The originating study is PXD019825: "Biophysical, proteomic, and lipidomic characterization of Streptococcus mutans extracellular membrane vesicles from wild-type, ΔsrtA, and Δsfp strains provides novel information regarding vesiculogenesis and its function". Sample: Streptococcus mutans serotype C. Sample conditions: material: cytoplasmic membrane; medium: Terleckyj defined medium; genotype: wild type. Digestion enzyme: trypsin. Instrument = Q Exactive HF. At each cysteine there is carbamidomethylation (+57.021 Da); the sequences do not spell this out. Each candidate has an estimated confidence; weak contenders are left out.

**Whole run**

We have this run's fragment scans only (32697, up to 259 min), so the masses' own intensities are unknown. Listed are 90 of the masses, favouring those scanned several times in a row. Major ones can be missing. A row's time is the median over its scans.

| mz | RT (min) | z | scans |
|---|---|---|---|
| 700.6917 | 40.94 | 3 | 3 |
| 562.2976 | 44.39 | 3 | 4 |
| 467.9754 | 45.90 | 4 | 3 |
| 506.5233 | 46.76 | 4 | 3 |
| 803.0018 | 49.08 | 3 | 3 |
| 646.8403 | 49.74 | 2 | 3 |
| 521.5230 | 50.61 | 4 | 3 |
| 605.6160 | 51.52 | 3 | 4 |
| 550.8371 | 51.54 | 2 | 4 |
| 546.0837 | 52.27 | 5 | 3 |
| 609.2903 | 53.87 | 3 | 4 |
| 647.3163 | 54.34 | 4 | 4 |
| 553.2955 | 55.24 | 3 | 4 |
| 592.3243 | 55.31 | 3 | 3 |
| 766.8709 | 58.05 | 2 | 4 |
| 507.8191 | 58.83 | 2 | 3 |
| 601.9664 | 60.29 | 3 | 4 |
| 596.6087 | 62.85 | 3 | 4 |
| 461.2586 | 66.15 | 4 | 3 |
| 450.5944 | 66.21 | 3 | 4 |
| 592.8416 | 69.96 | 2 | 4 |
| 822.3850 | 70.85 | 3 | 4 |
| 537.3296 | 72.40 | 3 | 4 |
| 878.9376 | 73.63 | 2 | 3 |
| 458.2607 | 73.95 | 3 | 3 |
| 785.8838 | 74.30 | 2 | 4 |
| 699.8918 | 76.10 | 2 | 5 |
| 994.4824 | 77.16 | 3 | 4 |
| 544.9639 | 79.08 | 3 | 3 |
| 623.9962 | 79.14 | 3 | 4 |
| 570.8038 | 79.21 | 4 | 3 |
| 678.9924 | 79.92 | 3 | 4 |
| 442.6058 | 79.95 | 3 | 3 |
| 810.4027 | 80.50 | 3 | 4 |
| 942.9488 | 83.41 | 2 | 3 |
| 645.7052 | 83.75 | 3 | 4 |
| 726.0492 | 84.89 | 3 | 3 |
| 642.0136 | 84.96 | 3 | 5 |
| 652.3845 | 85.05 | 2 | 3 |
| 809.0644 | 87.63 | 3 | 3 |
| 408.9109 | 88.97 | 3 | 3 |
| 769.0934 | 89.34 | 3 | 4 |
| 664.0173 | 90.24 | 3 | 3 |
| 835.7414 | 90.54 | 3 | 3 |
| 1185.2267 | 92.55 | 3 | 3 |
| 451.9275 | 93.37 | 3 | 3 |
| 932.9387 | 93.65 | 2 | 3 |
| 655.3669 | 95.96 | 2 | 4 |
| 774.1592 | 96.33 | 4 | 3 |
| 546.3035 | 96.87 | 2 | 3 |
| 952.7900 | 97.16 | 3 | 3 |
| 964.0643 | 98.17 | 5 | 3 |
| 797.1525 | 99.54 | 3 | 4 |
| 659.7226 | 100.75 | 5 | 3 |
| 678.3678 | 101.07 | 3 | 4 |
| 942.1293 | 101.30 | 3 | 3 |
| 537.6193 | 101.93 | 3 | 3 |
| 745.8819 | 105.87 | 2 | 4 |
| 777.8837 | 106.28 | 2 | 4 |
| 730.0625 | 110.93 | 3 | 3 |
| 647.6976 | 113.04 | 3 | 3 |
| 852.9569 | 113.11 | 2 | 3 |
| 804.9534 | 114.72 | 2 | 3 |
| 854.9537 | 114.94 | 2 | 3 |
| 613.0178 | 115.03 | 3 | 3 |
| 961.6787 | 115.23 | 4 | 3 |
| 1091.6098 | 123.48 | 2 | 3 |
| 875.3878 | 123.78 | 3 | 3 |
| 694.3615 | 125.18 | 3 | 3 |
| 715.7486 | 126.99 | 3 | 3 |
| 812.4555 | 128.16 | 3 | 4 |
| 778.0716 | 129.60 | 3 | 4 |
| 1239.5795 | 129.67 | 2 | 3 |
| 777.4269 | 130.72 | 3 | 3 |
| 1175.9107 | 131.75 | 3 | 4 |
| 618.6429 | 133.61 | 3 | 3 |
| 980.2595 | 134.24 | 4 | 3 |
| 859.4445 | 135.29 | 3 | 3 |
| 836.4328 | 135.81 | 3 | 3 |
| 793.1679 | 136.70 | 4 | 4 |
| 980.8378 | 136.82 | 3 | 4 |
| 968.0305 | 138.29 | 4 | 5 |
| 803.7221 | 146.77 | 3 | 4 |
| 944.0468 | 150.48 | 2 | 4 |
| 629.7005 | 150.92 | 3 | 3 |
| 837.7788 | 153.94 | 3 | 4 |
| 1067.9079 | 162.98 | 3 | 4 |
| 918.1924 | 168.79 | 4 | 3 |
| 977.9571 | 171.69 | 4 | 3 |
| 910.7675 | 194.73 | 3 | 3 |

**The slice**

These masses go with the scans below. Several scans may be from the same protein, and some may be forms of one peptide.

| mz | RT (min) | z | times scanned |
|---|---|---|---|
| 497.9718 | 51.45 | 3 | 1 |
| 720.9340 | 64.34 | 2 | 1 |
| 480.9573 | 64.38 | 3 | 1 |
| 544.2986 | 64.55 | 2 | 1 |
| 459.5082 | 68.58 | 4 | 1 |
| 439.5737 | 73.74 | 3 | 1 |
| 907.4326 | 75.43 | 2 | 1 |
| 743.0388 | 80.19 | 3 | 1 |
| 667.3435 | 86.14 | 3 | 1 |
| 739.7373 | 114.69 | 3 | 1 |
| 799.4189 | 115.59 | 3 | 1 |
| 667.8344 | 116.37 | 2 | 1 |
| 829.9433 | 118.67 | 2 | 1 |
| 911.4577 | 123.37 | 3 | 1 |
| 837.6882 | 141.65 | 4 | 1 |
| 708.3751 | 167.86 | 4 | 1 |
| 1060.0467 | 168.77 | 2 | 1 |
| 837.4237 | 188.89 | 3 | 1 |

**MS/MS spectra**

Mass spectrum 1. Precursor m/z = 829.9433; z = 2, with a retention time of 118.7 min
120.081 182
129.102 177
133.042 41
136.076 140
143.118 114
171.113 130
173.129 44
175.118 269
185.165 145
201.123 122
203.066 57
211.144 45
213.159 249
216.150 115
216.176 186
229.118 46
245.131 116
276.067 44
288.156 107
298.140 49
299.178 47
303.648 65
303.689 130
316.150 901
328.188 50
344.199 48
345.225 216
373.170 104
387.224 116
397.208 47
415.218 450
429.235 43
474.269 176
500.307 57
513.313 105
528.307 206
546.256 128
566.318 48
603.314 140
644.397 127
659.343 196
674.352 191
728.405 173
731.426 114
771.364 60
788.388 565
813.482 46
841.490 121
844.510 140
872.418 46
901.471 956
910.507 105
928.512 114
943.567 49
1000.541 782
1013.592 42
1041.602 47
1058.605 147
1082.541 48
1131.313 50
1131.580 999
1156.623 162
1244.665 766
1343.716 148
Annotated peaks: y1 +R at 175.118, y3 +GI at 345.225, y4 +E at 474.269, y5 +E at 603.314, y6 +A at 674.352, y7 +N at 788.388, y8 +L at 901.471, y9 +V at 1000.541, y10 +M at 1131.580, y11 +L at 1244.665, b2 +SD at 203.066, b3 +I at 316.150, b4 +V at 415.218, b5 +L at 528.307, b6 +M at 659.343, y7-NH3 at 771.364, b3-H2O at 298.140, b4-H2O at 397.208, a3 at 288.156, a4 at 387.224, a5 at 500.307, int(GI-CO) at 143.118, int(GI) at 171.113, int(IV-CO) at 185.165, int(DI-CO) at 201.123, int(IV) at 213.159, int(DI) at 229.118, int(LM) at 245.131, int(DIV) at 328.188, int(VLM) at 344.199
Rank 1: SDIVLMVLNAEEGIR
Chance of being right: 99%
Protein: GTPase Der (der, Q8DS90)

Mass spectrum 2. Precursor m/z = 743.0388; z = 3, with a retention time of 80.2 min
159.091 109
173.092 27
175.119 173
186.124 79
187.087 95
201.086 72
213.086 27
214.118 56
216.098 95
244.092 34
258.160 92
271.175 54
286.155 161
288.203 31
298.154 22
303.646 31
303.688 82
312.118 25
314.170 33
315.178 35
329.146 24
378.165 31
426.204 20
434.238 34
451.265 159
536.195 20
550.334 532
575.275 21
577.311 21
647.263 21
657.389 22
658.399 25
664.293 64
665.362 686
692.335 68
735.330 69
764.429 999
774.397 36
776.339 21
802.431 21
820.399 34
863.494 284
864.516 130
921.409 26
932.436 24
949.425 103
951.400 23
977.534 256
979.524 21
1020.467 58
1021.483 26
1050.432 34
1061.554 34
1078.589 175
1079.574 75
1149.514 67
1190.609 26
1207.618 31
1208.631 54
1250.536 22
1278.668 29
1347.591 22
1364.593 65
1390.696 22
Annotated peaks: y1 +R at 175.119, y2 +I at 288.203, y3 +Y at 451.265, y4 +V at 550.334, y5 +D at 665.362, y6 +V at 764.429, y7 +V at 863.494, y8 +N at 977.534, y9 +T at 1078.589, y10 +E at 1207.618, y11 +A at 1278.668, b2 +VW at 286.155, b4 +KY at 577.311, b5 +D at 692.335, b6 +Q at 820.399, b7 +E at 949.425, b8 +A at 1020.467, b9 +E at 1149.514, b11 +TN at 1364.593, y2-NH3 at 271.175, y3-NH3 at 434.238, y9-NH3 at 1061.554, y10-NH3 at 1190.609, y12-NH3 at 1390.696, b11-NH3 at 1347.591, a2 at 258.160, int(EA-CO) at 173.092, int(NV-CO) at 186.124, int(EA) at 201.086, int(NV) at 214.118, int(TN) at 216.098, int(DQ) at 244.092, int(VVD) at 314.170, int(WK) at 315.178, int(QEA) at 329.146, int(DVY) at 378.165, int(YDQE) at 536.195, imm(W) at 159.091
Rank 1: VWKYDQEAETNVVDVYIR
Chance of being right: 99%
Protein: Transcriptional regulatory protein DltR (gcrR, Q9S151)

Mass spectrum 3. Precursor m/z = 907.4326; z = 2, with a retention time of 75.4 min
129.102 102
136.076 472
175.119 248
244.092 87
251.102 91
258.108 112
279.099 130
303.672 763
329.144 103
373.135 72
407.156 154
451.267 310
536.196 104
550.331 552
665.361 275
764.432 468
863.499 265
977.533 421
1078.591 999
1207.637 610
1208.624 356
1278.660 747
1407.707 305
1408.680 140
Relative to scan 2, this peptide measures about 413.24 Da lighter. Shared peaks include scan 2's y4, y5, y6, y7, y8, y9, y10 and y11. Shifted by that mass: scan 2's b5 to 279.099 (b2 here), b6 to 407.156 (b3 here).
Annotated peaks: y1 +R at 175.119, y3 +YI at 451.267, y4 +V at 550.331, y5 +D at 665.361, y6 +V at 764.432, y7 +V at 863.499, y8 +N at 977.533, y9 +T at 1078.591, y10 +E at 1207.637, y11 +A at 1278.660, y12 +E at 1407.707, b2 +YD at 279.099, b3 +Q at 407.156, b4 +E at 536.196, a2 at 251.102, int(DQ) at 244.092, int(QE) at 258.108, int(QEA) at 329.144, int(DQE) at 373.135, imm(Y) at 136.076
Rank 1: YDQEAETNVVDVYIR
Chance of being right: 99%
Protein: Transcriptional regulatory protein DltR (gcrR, Q9S151)

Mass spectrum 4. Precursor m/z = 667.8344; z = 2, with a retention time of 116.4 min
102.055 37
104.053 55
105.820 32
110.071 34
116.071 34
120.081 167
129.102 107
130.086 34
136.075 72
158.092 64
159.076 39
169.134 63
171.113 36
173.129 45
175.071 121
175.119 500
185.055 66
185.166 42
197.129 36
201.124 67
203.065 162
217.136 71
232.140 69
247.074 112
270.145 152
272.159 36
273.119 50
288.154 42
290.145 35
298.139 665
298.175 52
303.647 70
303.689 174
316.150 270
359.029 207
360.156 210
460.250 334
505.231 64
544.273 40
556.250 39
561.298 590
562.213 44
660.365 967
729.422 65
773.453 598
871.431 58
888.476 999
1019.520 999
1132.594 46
Annotated peaks: y1 +R at 175.119, y2 +D at 290.145, y4 +GL at 460.250, y5 +T at 561.298, y6 +V at 660.365, y7 +I at 773.453, y8 +D at 888.476, y9 +M at 1019.520, y10 +I at 1132.594, b2 +DS at 203.065, b3 +I at 316.150, b5 +MD at 562.213, y1-NH3 at 158.092, y2-NH3 at 273.119, y5-NH3 at 544.273, b2-H2O at 185.055, b3-H2O at 298.139, a2 at 175.071, a3 at 288.154, int(TG) at 159.076, int(GL) at 171.113, int(SI-CO) at 173.129, int(SI) at 201.124, int(MD) at 247.074, int(TGL) at 272.159, int(IMD) at 360.156, imm(M) at 104.053
Rank 1: DSIMDIVTGLDR
Chance of being right: 99%
Protein: Transcriptional regulatory protein DltR (gcrR, Q9S151)

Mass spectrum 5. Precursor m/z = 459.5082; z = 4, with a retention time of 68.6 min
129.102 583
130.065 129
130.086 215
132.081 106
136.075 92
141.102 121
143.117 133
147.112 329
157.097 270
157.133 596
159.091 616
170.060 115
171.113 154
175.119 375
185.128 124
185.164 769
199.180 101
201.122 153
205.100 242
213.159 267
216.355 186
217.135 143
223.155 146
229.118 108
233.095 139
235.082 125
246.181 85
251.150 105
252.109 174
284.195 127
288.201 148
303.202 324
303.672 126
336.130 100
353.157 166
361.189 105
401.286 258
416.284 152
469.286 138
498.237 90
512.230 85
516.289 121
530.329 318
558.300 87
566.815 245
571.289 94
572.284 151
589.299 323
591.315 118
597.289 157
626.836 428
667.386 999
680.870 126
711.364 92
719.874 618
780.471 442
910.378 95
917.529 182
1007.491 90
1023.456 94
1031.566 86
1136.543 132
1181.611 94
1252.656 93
Annotated peaks: y1 +K at 147.112, y2 +V at 246.181, y3 +G at 303.202, y4 +I at 416.284, y8²⁺ at 469.286, y10 +ED at 1181.611, y10²⁺ at 591.315, y11 +A at 1252.656, y11²⁺ at 626.836, y12²⁺ +W at 719.874, b2 +IV at 213.159, b3 +A at 284.195, y1-H2O at 129.102, y1-NH3 at 130.086, y12-NH3²⁺ at 711.364, a2 at 185.164, imm(W) at 159.091
Rank 1: IVAIWAEDDRHLIGVK
Chance of being right: 99%
Protein: Dihydrofolate reductase (IGS65_003465, A0AAX1K4C8)
Another precursor seems to contribute: KTMLDLTNHIHELLR [z=4] - y1 at 175.119, y2 at 288.201, b3 at 361.189, y3 at 401.286, y4 at 530.329, b5 at 589.299, y5 at 667.386, y6 at 780.471, y7 at 917.529, y8 at 1031.566

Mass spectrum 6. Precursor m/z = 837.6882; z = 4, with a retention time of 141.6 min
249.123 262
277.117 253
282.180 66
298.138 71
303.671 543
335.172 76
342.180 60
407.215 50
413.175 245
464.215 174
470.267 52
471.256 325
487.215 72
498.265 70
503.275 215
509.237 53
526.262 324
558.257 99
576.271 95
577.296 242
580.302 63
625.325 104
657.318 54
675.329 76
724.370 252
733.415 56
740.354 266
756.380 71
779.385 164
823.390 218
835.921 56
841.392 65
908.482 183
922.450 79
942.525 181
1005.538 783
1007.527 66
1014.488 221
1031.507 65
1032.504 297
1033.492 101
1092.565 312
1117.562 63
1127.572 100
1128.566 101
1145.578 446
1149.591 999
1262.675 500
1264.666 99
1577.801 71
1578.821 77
Annotated peaks: no ion series assigned
Rank 1: none found
Some peaks fit a peptide that may have been co-isolated: EFIDAVKNNIPSNNLVDTVIGSPALFLEGMK [z=4] - b2 at 277.117, y3 at 335.172, y4 at 464.215, b5 at 576.271, y6 at 724.370, y9 at 1005.538, y11 at 1149.591, y12 at 1262.675

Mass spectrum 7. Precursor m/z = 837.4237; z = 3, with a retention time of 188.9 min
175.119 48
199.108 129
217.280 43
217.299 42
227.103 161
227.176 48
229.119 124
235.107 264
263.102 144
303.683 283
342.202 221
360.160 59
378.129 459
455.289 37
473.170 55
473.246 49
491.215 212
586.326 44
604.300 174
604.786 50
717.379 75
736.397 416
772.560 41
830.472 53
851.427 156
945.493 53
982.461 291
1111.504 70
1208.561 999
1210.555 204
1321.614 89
Annotated peaks: y1 +R at 175.119, y6 at 736.397, y7 +D at 851.427, y8 +M at 982.461, y9 +E at 1111.504, y10 +P at 1208.561, y10²⁺ at 604.786, b2 +DF at 263.102, b3 +D at 378.129, b4 +L at 491.215, b5 +I at 604.300, b6 +L at 717.379, b7 +L at 830.472, b8 +D at 945.493, a2 at 235.107, int(PE-CO) at 199.108, int(PE) at 227.103, int(LI) at 227.176, int(DL) at 229.119, int(DLI) at 342.202, int(DLM) at 360.160, int(DLIL) at 455.289, int(PEMD) at 473.170, int(LDLM) at 473.246
Rank 1: DFDLILLDLMLPEMDGYEVIR
Chance of being right: 99%
Protein: Transcriptional regulatory protein DltR (gcrR, Q9S151)

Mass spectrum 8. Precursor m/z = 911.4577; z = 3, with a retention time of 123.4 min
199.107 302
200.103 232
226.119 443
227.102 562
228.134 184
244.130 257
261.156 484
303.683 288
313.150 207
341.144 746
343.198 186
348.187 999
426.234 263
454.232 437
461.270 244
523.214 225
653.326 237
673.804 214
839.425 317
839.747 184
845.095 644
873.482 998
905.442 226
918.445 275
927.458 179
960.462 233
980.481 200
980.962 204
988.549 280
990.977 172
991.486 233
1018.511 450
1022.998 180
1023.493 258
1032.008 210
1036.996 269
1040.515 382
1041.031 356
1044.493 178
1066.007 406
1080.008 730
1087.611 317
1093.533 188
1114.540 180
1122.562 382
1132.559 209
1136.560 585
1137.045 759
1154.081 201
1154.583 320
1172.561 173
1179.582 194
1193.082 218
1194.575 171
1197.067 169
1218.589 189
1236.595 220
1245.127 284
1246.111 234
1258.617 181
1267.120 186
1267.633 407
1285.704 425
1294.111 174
Annotated peaks: no ion series assigned
Rank 1: no peptide assigned

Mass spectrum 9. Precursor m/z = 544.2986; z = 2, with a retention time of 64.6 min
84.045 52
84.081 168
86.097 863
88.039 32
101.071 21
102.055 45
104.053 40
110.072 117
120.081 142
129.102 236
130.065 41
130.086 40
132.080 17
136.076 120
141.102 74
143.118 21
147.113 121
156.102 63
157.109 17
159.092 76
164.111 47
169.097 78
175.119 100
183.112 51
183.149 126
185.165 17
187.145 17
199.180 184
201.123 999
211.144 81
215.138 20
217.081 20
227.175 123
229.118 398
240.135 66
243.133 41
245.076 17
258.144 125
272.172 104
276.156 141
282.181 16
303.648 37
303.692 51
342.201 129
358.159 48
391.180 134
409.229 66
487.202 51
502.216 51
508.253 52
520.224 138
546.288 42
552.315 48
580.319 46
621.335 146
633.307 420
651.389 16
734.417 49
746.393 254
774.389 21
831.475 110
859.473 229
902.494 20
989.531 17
Annotated peaks: y1 +K at 147.113, y2 +E at 276.156, y3 +D at 391.180, y4 +E at 520.224, y5 +I at 633.307, y6 +I at 746.393, y7 +L at 859.473, b2 +DI at 229.118, b3 +L at 342.201, y1-H2O at 129.102, y1-NH3 at 130.086, y2-H2O at 258.144, y4-H2O at 502.216, a1 at 88.039, a2 at 201.123, int(IL-CO) at 199.180, int(IE-CO) at 215.138, int(ED-CO) at 217.081, int(IL) at 227.175, int(IE) at 243.133, int(ED) at 245.076, int(IED) at 358.159, int(IEDE) at 487.202, imm(E-H2O) at 84.045, imm(K-NH3) at 84.081, imm(L/I) at 86.097, imm(E) at 102.055
Rank 1: DILIIEDEK
Chance of being right: 99%
Protein: Transcriptional regulatory protein DltR (gcrR, Q9S151)

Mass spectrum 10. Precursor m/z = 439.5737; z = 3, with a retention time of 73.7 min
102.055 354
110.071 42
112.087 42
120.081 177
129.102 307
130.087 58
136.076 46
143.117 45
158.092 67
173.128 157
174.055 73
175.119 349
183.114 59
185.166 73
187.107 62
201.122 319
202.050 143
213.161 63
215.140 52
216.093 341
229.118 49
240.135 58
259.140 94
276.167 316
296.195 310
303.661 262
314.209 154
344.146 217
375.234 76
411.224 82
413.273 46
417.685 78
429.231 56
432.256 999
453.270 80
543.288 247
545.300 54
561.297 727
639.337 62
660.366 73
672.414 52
Annotated peaks: y1 +R at 175.119, y2 +T at 276.167, y3 +V at 375.234, y4 +G at 432.256, y5 +E at 561.297, y6 +V at 660.366, b2 +IS at 201.122, b3 +I at 314.209, b4 +V at 413.273, y1-NH3 at 158.092, y2-NH3 at 259.140, y5-H2O at 543.288, b2-H2O at 183.114, b3-H2O at 296.195, b6-H2O at 639.337, a2 at 173.128, int(IV-CO) at 185.166, int(IV) at 213.161, int(VE) at 229.118, int(VED) at 344.146, int(SIVE) at 429.231, imm(E) at 102.055, imm(R-NH3) at 112.087
Rank 1: ISIVEDVEGVTR
Chance of being right: 99%
Protein: GTPase Der (der, Q8DS90)

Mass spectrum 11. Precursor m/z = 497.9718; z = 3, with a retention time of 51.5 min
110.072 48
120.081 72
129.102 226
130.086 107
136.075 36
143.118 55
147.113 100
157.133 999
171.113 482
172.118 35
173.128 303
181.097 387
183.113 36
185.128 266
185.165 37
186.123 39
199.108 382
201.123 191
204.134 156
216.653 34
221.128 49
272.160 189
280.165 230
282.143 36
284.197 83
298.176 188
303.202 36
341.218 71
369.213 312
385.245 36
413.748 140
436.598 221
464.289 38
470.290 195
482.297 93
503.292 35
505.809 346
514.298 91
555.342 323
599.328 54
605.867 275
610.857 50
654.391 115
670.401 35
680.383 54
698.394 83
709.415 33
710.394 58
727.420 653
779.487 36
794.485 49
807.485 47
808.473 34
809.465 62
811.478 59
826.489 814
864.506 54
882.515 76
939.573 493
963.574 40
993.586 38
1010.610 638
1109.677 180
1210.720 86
Annotated peaks: y1 +K at 147.113, y2 +G at 204.134, y3 +V at 303.202, y5 +PN at 514.298, y6 +R at 670.401, y7 +G at 727.420, y8 +V at 826.489, y8²⁺ at 413.748, y9 +I at 939.573, y9²⁺ at 470.290, y10 +A at 1010.610, y10²⁺ at 505.809, y11 +V at 1109.677, y11²⁺ at 555.342, y12 +T at 1210.720, y12²⁺ at 605.867, y13²⁺ +P at 654.391, y13³⁺ at 436.598, b2 +AL at 185.128, b5 +PTV at 482.297, y1-H2O at 129.102, y1-NH3 at 130.086, y2-H2O at 186.123, y7-NH3 at 710.394, y8-NH3 at 809.465, y10-NH3 at 993.586, b5-H2O at 464.289, a2 at 157.133, int(VA-CO) at 143.118, int(VA) at 171.113, int(TV-CO) at 173.128, int(PT-H2O) at 181.097, int(TV-H2O) at 183.113, int(PT) at 199.108, int(TV) at 201.123, int(TVA) at 272.160, int(PTV-H2O) at 280.165, int(VAI) at 284.197, int(PTV) at 298.176, int(AIVG) at 341.218, int(PTVA) at 369.213, int(TVAI) at 385.245, int(VA)+i at 172.118
Rank 1: ALPTVAIVGRPNVGK
Chance of being right: 99%
Protein: GTPase Der (der, Q8DS90)

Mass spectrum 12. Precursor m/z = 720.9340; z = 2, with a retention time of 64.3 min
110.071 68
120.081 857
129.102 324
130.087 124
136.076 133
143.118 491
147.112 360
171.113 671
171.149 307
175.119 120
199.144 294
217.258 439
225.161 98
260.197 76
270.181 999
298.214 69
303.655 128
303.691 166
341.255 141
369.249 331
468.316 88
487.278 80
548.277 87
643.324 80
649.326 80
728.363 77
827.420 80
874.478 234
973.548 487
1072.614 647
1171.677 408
Annotated peaks: y1 +K at 147.112, y2 +I at 260.197, y7 at 874.478, y8 +V at 973.548, y8²⁺ at 487.278, y9 +V at 1072.614, y10 +V at 1171.677, b2 +GI at 171.113, b3 +V at 270.181, b4 +V at 369.249, b5 +V at 468.316, y1-H2O at 129.102, y1-NH3 at 130.087, a2 at 143.118, a4 at 341.255, int(VV-CO) at 171.149, int(VV) at 199.144, int(VVV) at 298.214
Rank 1: GIVVVVNKWDAIK
Chance of being right: 99%
Protein: GTPase Der (der, Q8DS90)

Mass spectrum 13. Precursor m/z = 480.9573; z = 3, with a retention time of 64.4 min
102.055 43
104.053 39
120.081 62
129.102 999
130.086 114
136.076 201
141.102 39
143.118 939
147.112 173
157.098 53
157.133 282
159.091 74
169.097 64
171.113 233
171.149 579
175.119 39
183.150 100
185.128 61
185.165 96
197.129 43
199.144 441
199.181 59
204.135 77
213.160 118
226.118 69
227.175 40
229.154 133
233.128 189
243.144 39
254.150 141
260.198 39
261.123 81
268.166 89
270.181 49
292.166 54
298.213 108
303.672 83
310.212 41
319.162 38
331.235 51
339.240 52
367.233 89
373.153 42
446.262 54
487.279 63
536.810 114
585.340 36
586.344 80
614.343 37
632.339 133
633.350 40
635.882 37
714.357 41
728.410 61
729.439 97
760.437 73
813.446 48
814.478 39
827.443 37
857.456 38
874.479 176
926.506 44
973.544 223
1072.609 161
Same neutral mass as scan 12, in a different charge state and at about the same time. The peaks in common include that scan's b2, b3, y1, y2, y7, y8, y8²⁺ and y9.
Annotated peaks: y1 +K at 147.112, y2 +I at 260.198, y3 +A at 331.235, y4 +D at 446.262, y5 +W at 632.339, y6 +K at 760.437, y7 +N at 874.479, y8 +V at 973.544, y8²⁺ at 487.279, y9 +V at 1072.609, y9²⁺ at 536.810, y10²⁺ +V at 586.344, y11²⁺ +V at 635.882, b2 +GI at 171.113, b3 +V at 270.181, y1-H2O at 129.102, y1-NH3 at 130.086, y7-NH3 at 857.456, a2 at 143.118, int(VVV) at 298.213, int(WDA) at 373.153, imm(W) at 159.091
Rank 1: GIVVVVNKWDAIK
Chance of being right: 99%
Protein: GTPase Der (der, Q8DS90)

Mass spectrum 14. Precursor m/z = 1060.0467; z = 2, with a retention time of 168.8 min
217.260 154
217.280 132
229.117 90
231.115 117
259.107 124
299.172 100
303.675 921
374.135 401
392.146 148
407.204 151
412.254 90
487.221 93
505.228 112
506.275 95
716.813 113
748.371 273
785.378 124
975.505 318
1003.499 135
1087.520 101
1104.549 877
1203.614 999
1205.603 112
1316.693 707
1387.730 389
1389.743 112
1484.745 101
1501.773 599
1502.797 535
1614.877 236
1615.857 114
Annotated peaks: y3 +MTR at 407.204, y4 +V at 506.275, y6 +NQ at 748.371, y8 +NI at 975.505, y9 +E at 1104.549, y10 +V at 1203.614, y11 +L at 1316.693, y12 +A at 1387.730, y13 +N at 1501.773, y14 +L at 1614.877, b3 +EFD at 392.146, b4 +L at 505.228, y9-NH3 at 1087.520, y13-NH3 at 1484.745, b2-H2O at 259.107, b3-H2O at 374.135, b4-H2O at 487.221, b7-H2O at 785.378, int(DL) at 229.117, int(VM) at 231.115, int(LNA) at 299.172, int(LLNA) at 412.254
Rank 1: EFDLLNALVENINQVMTR
Chance of being right: 99%
Protein: Transcriptional regulatory protein DltR (gcrR, Q9S151)

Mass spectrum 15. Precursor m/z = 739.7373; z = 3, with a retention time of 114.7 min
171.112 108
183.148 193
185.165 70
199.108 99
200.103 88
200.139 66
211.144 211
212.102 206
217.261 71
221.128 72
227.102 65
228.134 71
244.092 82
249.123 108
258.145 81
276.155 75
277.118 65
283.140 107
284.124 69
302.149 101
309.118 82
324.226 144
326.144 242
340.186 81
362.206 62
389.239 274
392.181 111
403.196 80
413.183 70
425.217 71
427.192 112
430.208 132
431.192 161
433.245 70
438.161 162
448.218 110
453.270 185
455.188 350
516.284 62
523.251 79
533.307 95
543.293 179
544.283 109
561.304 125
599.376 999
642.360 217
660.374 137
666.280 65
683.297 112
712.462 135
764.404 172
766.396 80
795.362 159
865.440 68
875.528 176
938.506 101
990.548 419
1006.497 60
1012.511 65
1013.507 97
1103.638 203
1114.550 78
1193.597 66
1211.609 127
Annotated peaks: y2 +EK at 276.155, y3 +L at 389.239, y5 +PI at 599.376, y6 +I at 712.462, y7 +Y at 875.528, y8 +D at 990.548, y9 +I at 1103.638, b2 +QA at 200.103, b4 +TF at 448.218, b5 +I at 561.304, b6 +V at 660.374, b10 at 1114.550, y2-H2O at 258.145, b3-H2O at 283.140, b3-NH3 at 284.124, b4-H2O at 430.208, b4-NH3 at 431.192, b5-H2O at 543.293, b5-NH3 at 544.283, b6-H2O at 642.360, a5 at 533.307, int(IP-CO) at 183.148, int(IP) at 211.144, int(PN) at 212.102, int(TF-CO) at 221.128, int(NE) at 244.092, int(TF) at 249.123, int(IPI) at 324.226, int(PNN) at 326.144, int(TFI) at 362.206, int(IDY) at 392.181, int(VPNN) at 425.217, int(ATFI) at 433.245, int(PILE) at 453.270, int(PNNE) at 455.188, int(PNNEID) at 683.297
Rank 1: QATFIVPNNEIDYIPILEK
Chance of being right: 90%
Protein: DUF4956 domain-containing protein (IGS65_008900, A0AAX1K2W4)

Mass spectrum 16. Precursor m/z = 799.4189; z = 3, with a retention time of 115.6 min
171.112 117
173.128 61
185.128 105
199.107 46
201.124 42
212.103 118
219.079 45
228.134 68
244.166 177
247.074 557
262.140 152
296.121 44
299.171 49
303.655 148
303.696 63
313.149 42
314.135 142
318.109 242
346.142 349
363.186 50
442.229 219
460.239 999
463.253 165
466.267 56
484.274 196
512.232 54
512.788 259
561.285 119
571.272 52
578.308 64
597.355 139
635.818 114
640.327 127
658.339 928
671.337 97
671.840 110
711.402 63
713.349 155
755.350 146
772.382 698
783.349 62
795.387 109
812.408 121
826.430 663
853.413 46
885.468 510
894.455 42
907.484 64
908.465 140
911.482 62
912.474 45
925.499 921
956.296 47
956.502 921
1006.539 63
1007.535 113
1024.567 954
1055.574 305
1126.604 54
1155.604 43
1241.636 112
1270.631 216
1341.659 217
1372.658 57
Annotated peaks: y2 +DK at 262.140, y3 +T at 363.186, y4 +P at 460.239, y5 +T at 561.285, y6 +P at 658.339, y7 +N at 772.382, y8 +I at 885.468, y9 +A at 956.502, y10 +V at 1055.574, y11 +A at 1126.604, y12 +D at 1241.636, y13 +M at 1372.658, b5 at 484.274, b6 +L at 597.355, b7 +N at 711.402, b8 +D at 826.430, b9 +V at 925.499, b10 +V at 1024.567, b11 +M at 1155.604, b12 +D at 1270.631, b13 +A at 1341.659, y4-H2O at 442.229, y6-H2O at 640.327, y7-NH3 at 755.350, b5-H2O at 466.267, b9-H2O at 907.484, b9-NH3 at 908.465, b10-NH3 at 1007.535, int(AV) at 171.112, int(AI) at 185.128, int(PT) at 199.107, int(NP) at 212.103, int(MD-CO) at 219.079, int(LN) at 228.134, int(MD) at 247.074, int(PTD-H2O) at 296.121, int(AIN) at 299.171, int(NPT) at 313.149, int(PTD) at 314.135, int(MDA) at 318.109, int(VMD) at 346.142, int(PTPTD) at 512.232
Rank 1: IP[Oxidation]SAVLNDVVMDAVAINPTPTDK
Chance of being right: 99%
Protein: GTPase Der (der, Q8DS90)

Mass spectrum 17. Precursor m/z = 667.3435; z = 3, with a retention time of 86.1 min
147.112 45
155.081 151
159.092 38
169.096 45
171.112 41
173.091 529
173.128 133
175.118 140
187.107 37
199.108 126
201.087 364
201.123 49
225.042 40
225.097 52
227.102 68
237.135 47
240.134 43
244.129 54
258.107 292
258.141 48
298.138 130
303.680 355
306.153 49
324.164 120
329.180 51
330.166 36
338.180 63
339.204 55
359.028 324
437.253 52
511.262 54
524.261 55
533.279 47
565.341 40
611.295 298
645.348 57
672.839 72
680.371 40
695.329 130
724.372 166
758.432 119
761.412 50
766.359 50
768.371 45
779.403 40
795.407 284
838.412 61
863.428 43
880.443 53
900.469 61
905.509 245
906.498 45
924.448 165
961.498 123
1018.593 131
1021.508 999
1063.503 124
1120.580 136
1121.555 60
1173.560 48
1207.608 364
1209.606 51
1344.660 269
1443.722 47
Annotated peaks: y1 +R at 175.118, y2 +Y at 338.180, y3 +W at 524.261, y4 +S at 611.295, y4²⁺ at 306.153, y5 +L at 724.372, y6 +A at 795.407, y7 +E at 924.448, y8 +P at 1021.508, y8²⁺ at 511.262, y9 +V at 1120.580, y10 +S at 1207.608, y11 +H at 1344.660, y11²⁺ at 672.839, y12 +V at 1443.722, y16²⁺ at 900.469, b2 +AE at 201.087, b3 +G at 258.107, b9 at 880.443, b10-H2O at 961.498, a2 at 173.091, int(VS-H2O) at 169.096, int(SI-CO) at 173.128, int(VS) at 187.107, int(PE-CO) at 199.108, int(SI) at 201.123, int(HS) at 225.097, int(PE) at 227.102, int(VH) at 237.135, int(GVS) at 244.129, int(PEA) at 298.138, int(VHS) at 324.164, imm(W) at 159.092
Rank 1: AEGVSIVHSVPEALSWYR
Chance of being right: 99%
Protein: Dihydrofolate reductase (IGS65_003465, A0AAX1K4C8)

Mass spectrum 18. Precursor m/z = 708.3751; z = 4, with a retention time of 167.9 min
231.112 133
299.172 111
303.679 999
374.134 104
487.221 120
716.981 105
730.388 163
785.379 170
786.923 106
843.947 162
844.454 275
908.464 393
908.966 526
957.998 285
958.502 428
Annotated peaks: y12²⁺ at 730.388, y13²⁺ +I at 786.923, y14²⁺ +N at 843.947, y15²⁺ +E at 908.464, y16²⁺ +V at 957.998, b3-H2O at 374.134, b7-H2O at 785.379, int(LNA) at 299.172, y14²⁺+i at 844.454, y15²⁺+i at 908.966, y16²⁺+i at 958.502
Rank 1: EFDLLNALVENINQVMTREELLAR
Chance of being right: 60%
Protein: Transcriptional regulatory protein DltR (gcrR, Q9S151), if the peptide is right

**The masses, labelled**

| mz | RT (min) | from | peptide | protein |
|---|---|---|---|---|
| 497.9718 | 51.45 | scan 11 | ALPTVAIVGRPNVGK | der |
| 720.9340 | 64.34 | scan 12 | GIVVVVNKWDAIK | der |
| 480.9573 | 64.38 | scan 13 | GIVVVVNKWDAIK | der |
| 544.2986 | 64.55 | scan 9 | DILIIEDEK | gcrR |
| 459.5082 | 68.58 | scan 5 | IVAIWAEDDRHLIGVK | Dihydrofolate reductase (A0AAX1K4C8) |
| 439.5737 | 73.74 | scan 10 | ISIVEDVEGVTR | der |
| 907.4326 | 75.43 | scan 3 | YDQEAETNVVDVYIR | gcrR |
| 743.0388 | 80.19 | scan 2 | VWKYDQEAETNVVDVYIR | gcrR |
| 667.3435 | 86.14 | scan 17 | AEGVSIVHSVPEALSWYR | Dihydrofolate reductase (A0AAX1K4C8) |
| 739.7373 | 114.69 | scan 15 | QATFIVPNNEIDYIPILEK | DUF4956 domain-containing protein (A0AAX1K2W4) |
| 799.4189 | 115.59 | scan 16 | IP[Oxidation]SAVLNDVVMDAVAINPTPTDK | der |
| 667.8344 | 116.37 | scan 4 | DSIMDIVTGLDR | gcrR |
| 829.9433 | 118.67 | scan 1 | SDIVLMVLNAEEGIR | der |
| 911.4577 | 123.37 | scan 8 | unknown | - |
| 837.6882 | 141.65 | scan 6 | unknown | - |
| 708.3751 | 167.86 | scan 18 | EFDLLNALVENINQVMTREELLAR (uncertain) | gcrR, if the peptide is right |
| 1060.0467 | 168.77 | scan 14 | EFDLLNALVENINQVMTR | gcrR |
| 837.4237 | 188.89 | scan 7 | DFDLILLDLMLPEMDGYEVIR | gcrR |

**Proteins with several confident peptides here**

- Scans 1, 10, 11, 12, 13 and 16: 5 peptides of GTPase Der (der, Q8DS90). These scans cover residues 2-16, 28-39, 258-272, 288-300 and 354-376 of its 436 residues.
- Scans 2, 3, 4, 7, 9 and 14: 6 peptides of Transcriptional regulatory protein DltR (gcrR, Q9S151). These scans cover residues 4-12, 46-66, 83-94, 160-177 and 184-201 of its 230 residues. Scan 18 may belong here too.
- Scans 5 and 17: 2 peptides of Dihydrofolate reductase (IGS65_003465, A0AAX1K4C8). These scans cover residues 9-24 and 78-95 of its 170 residues.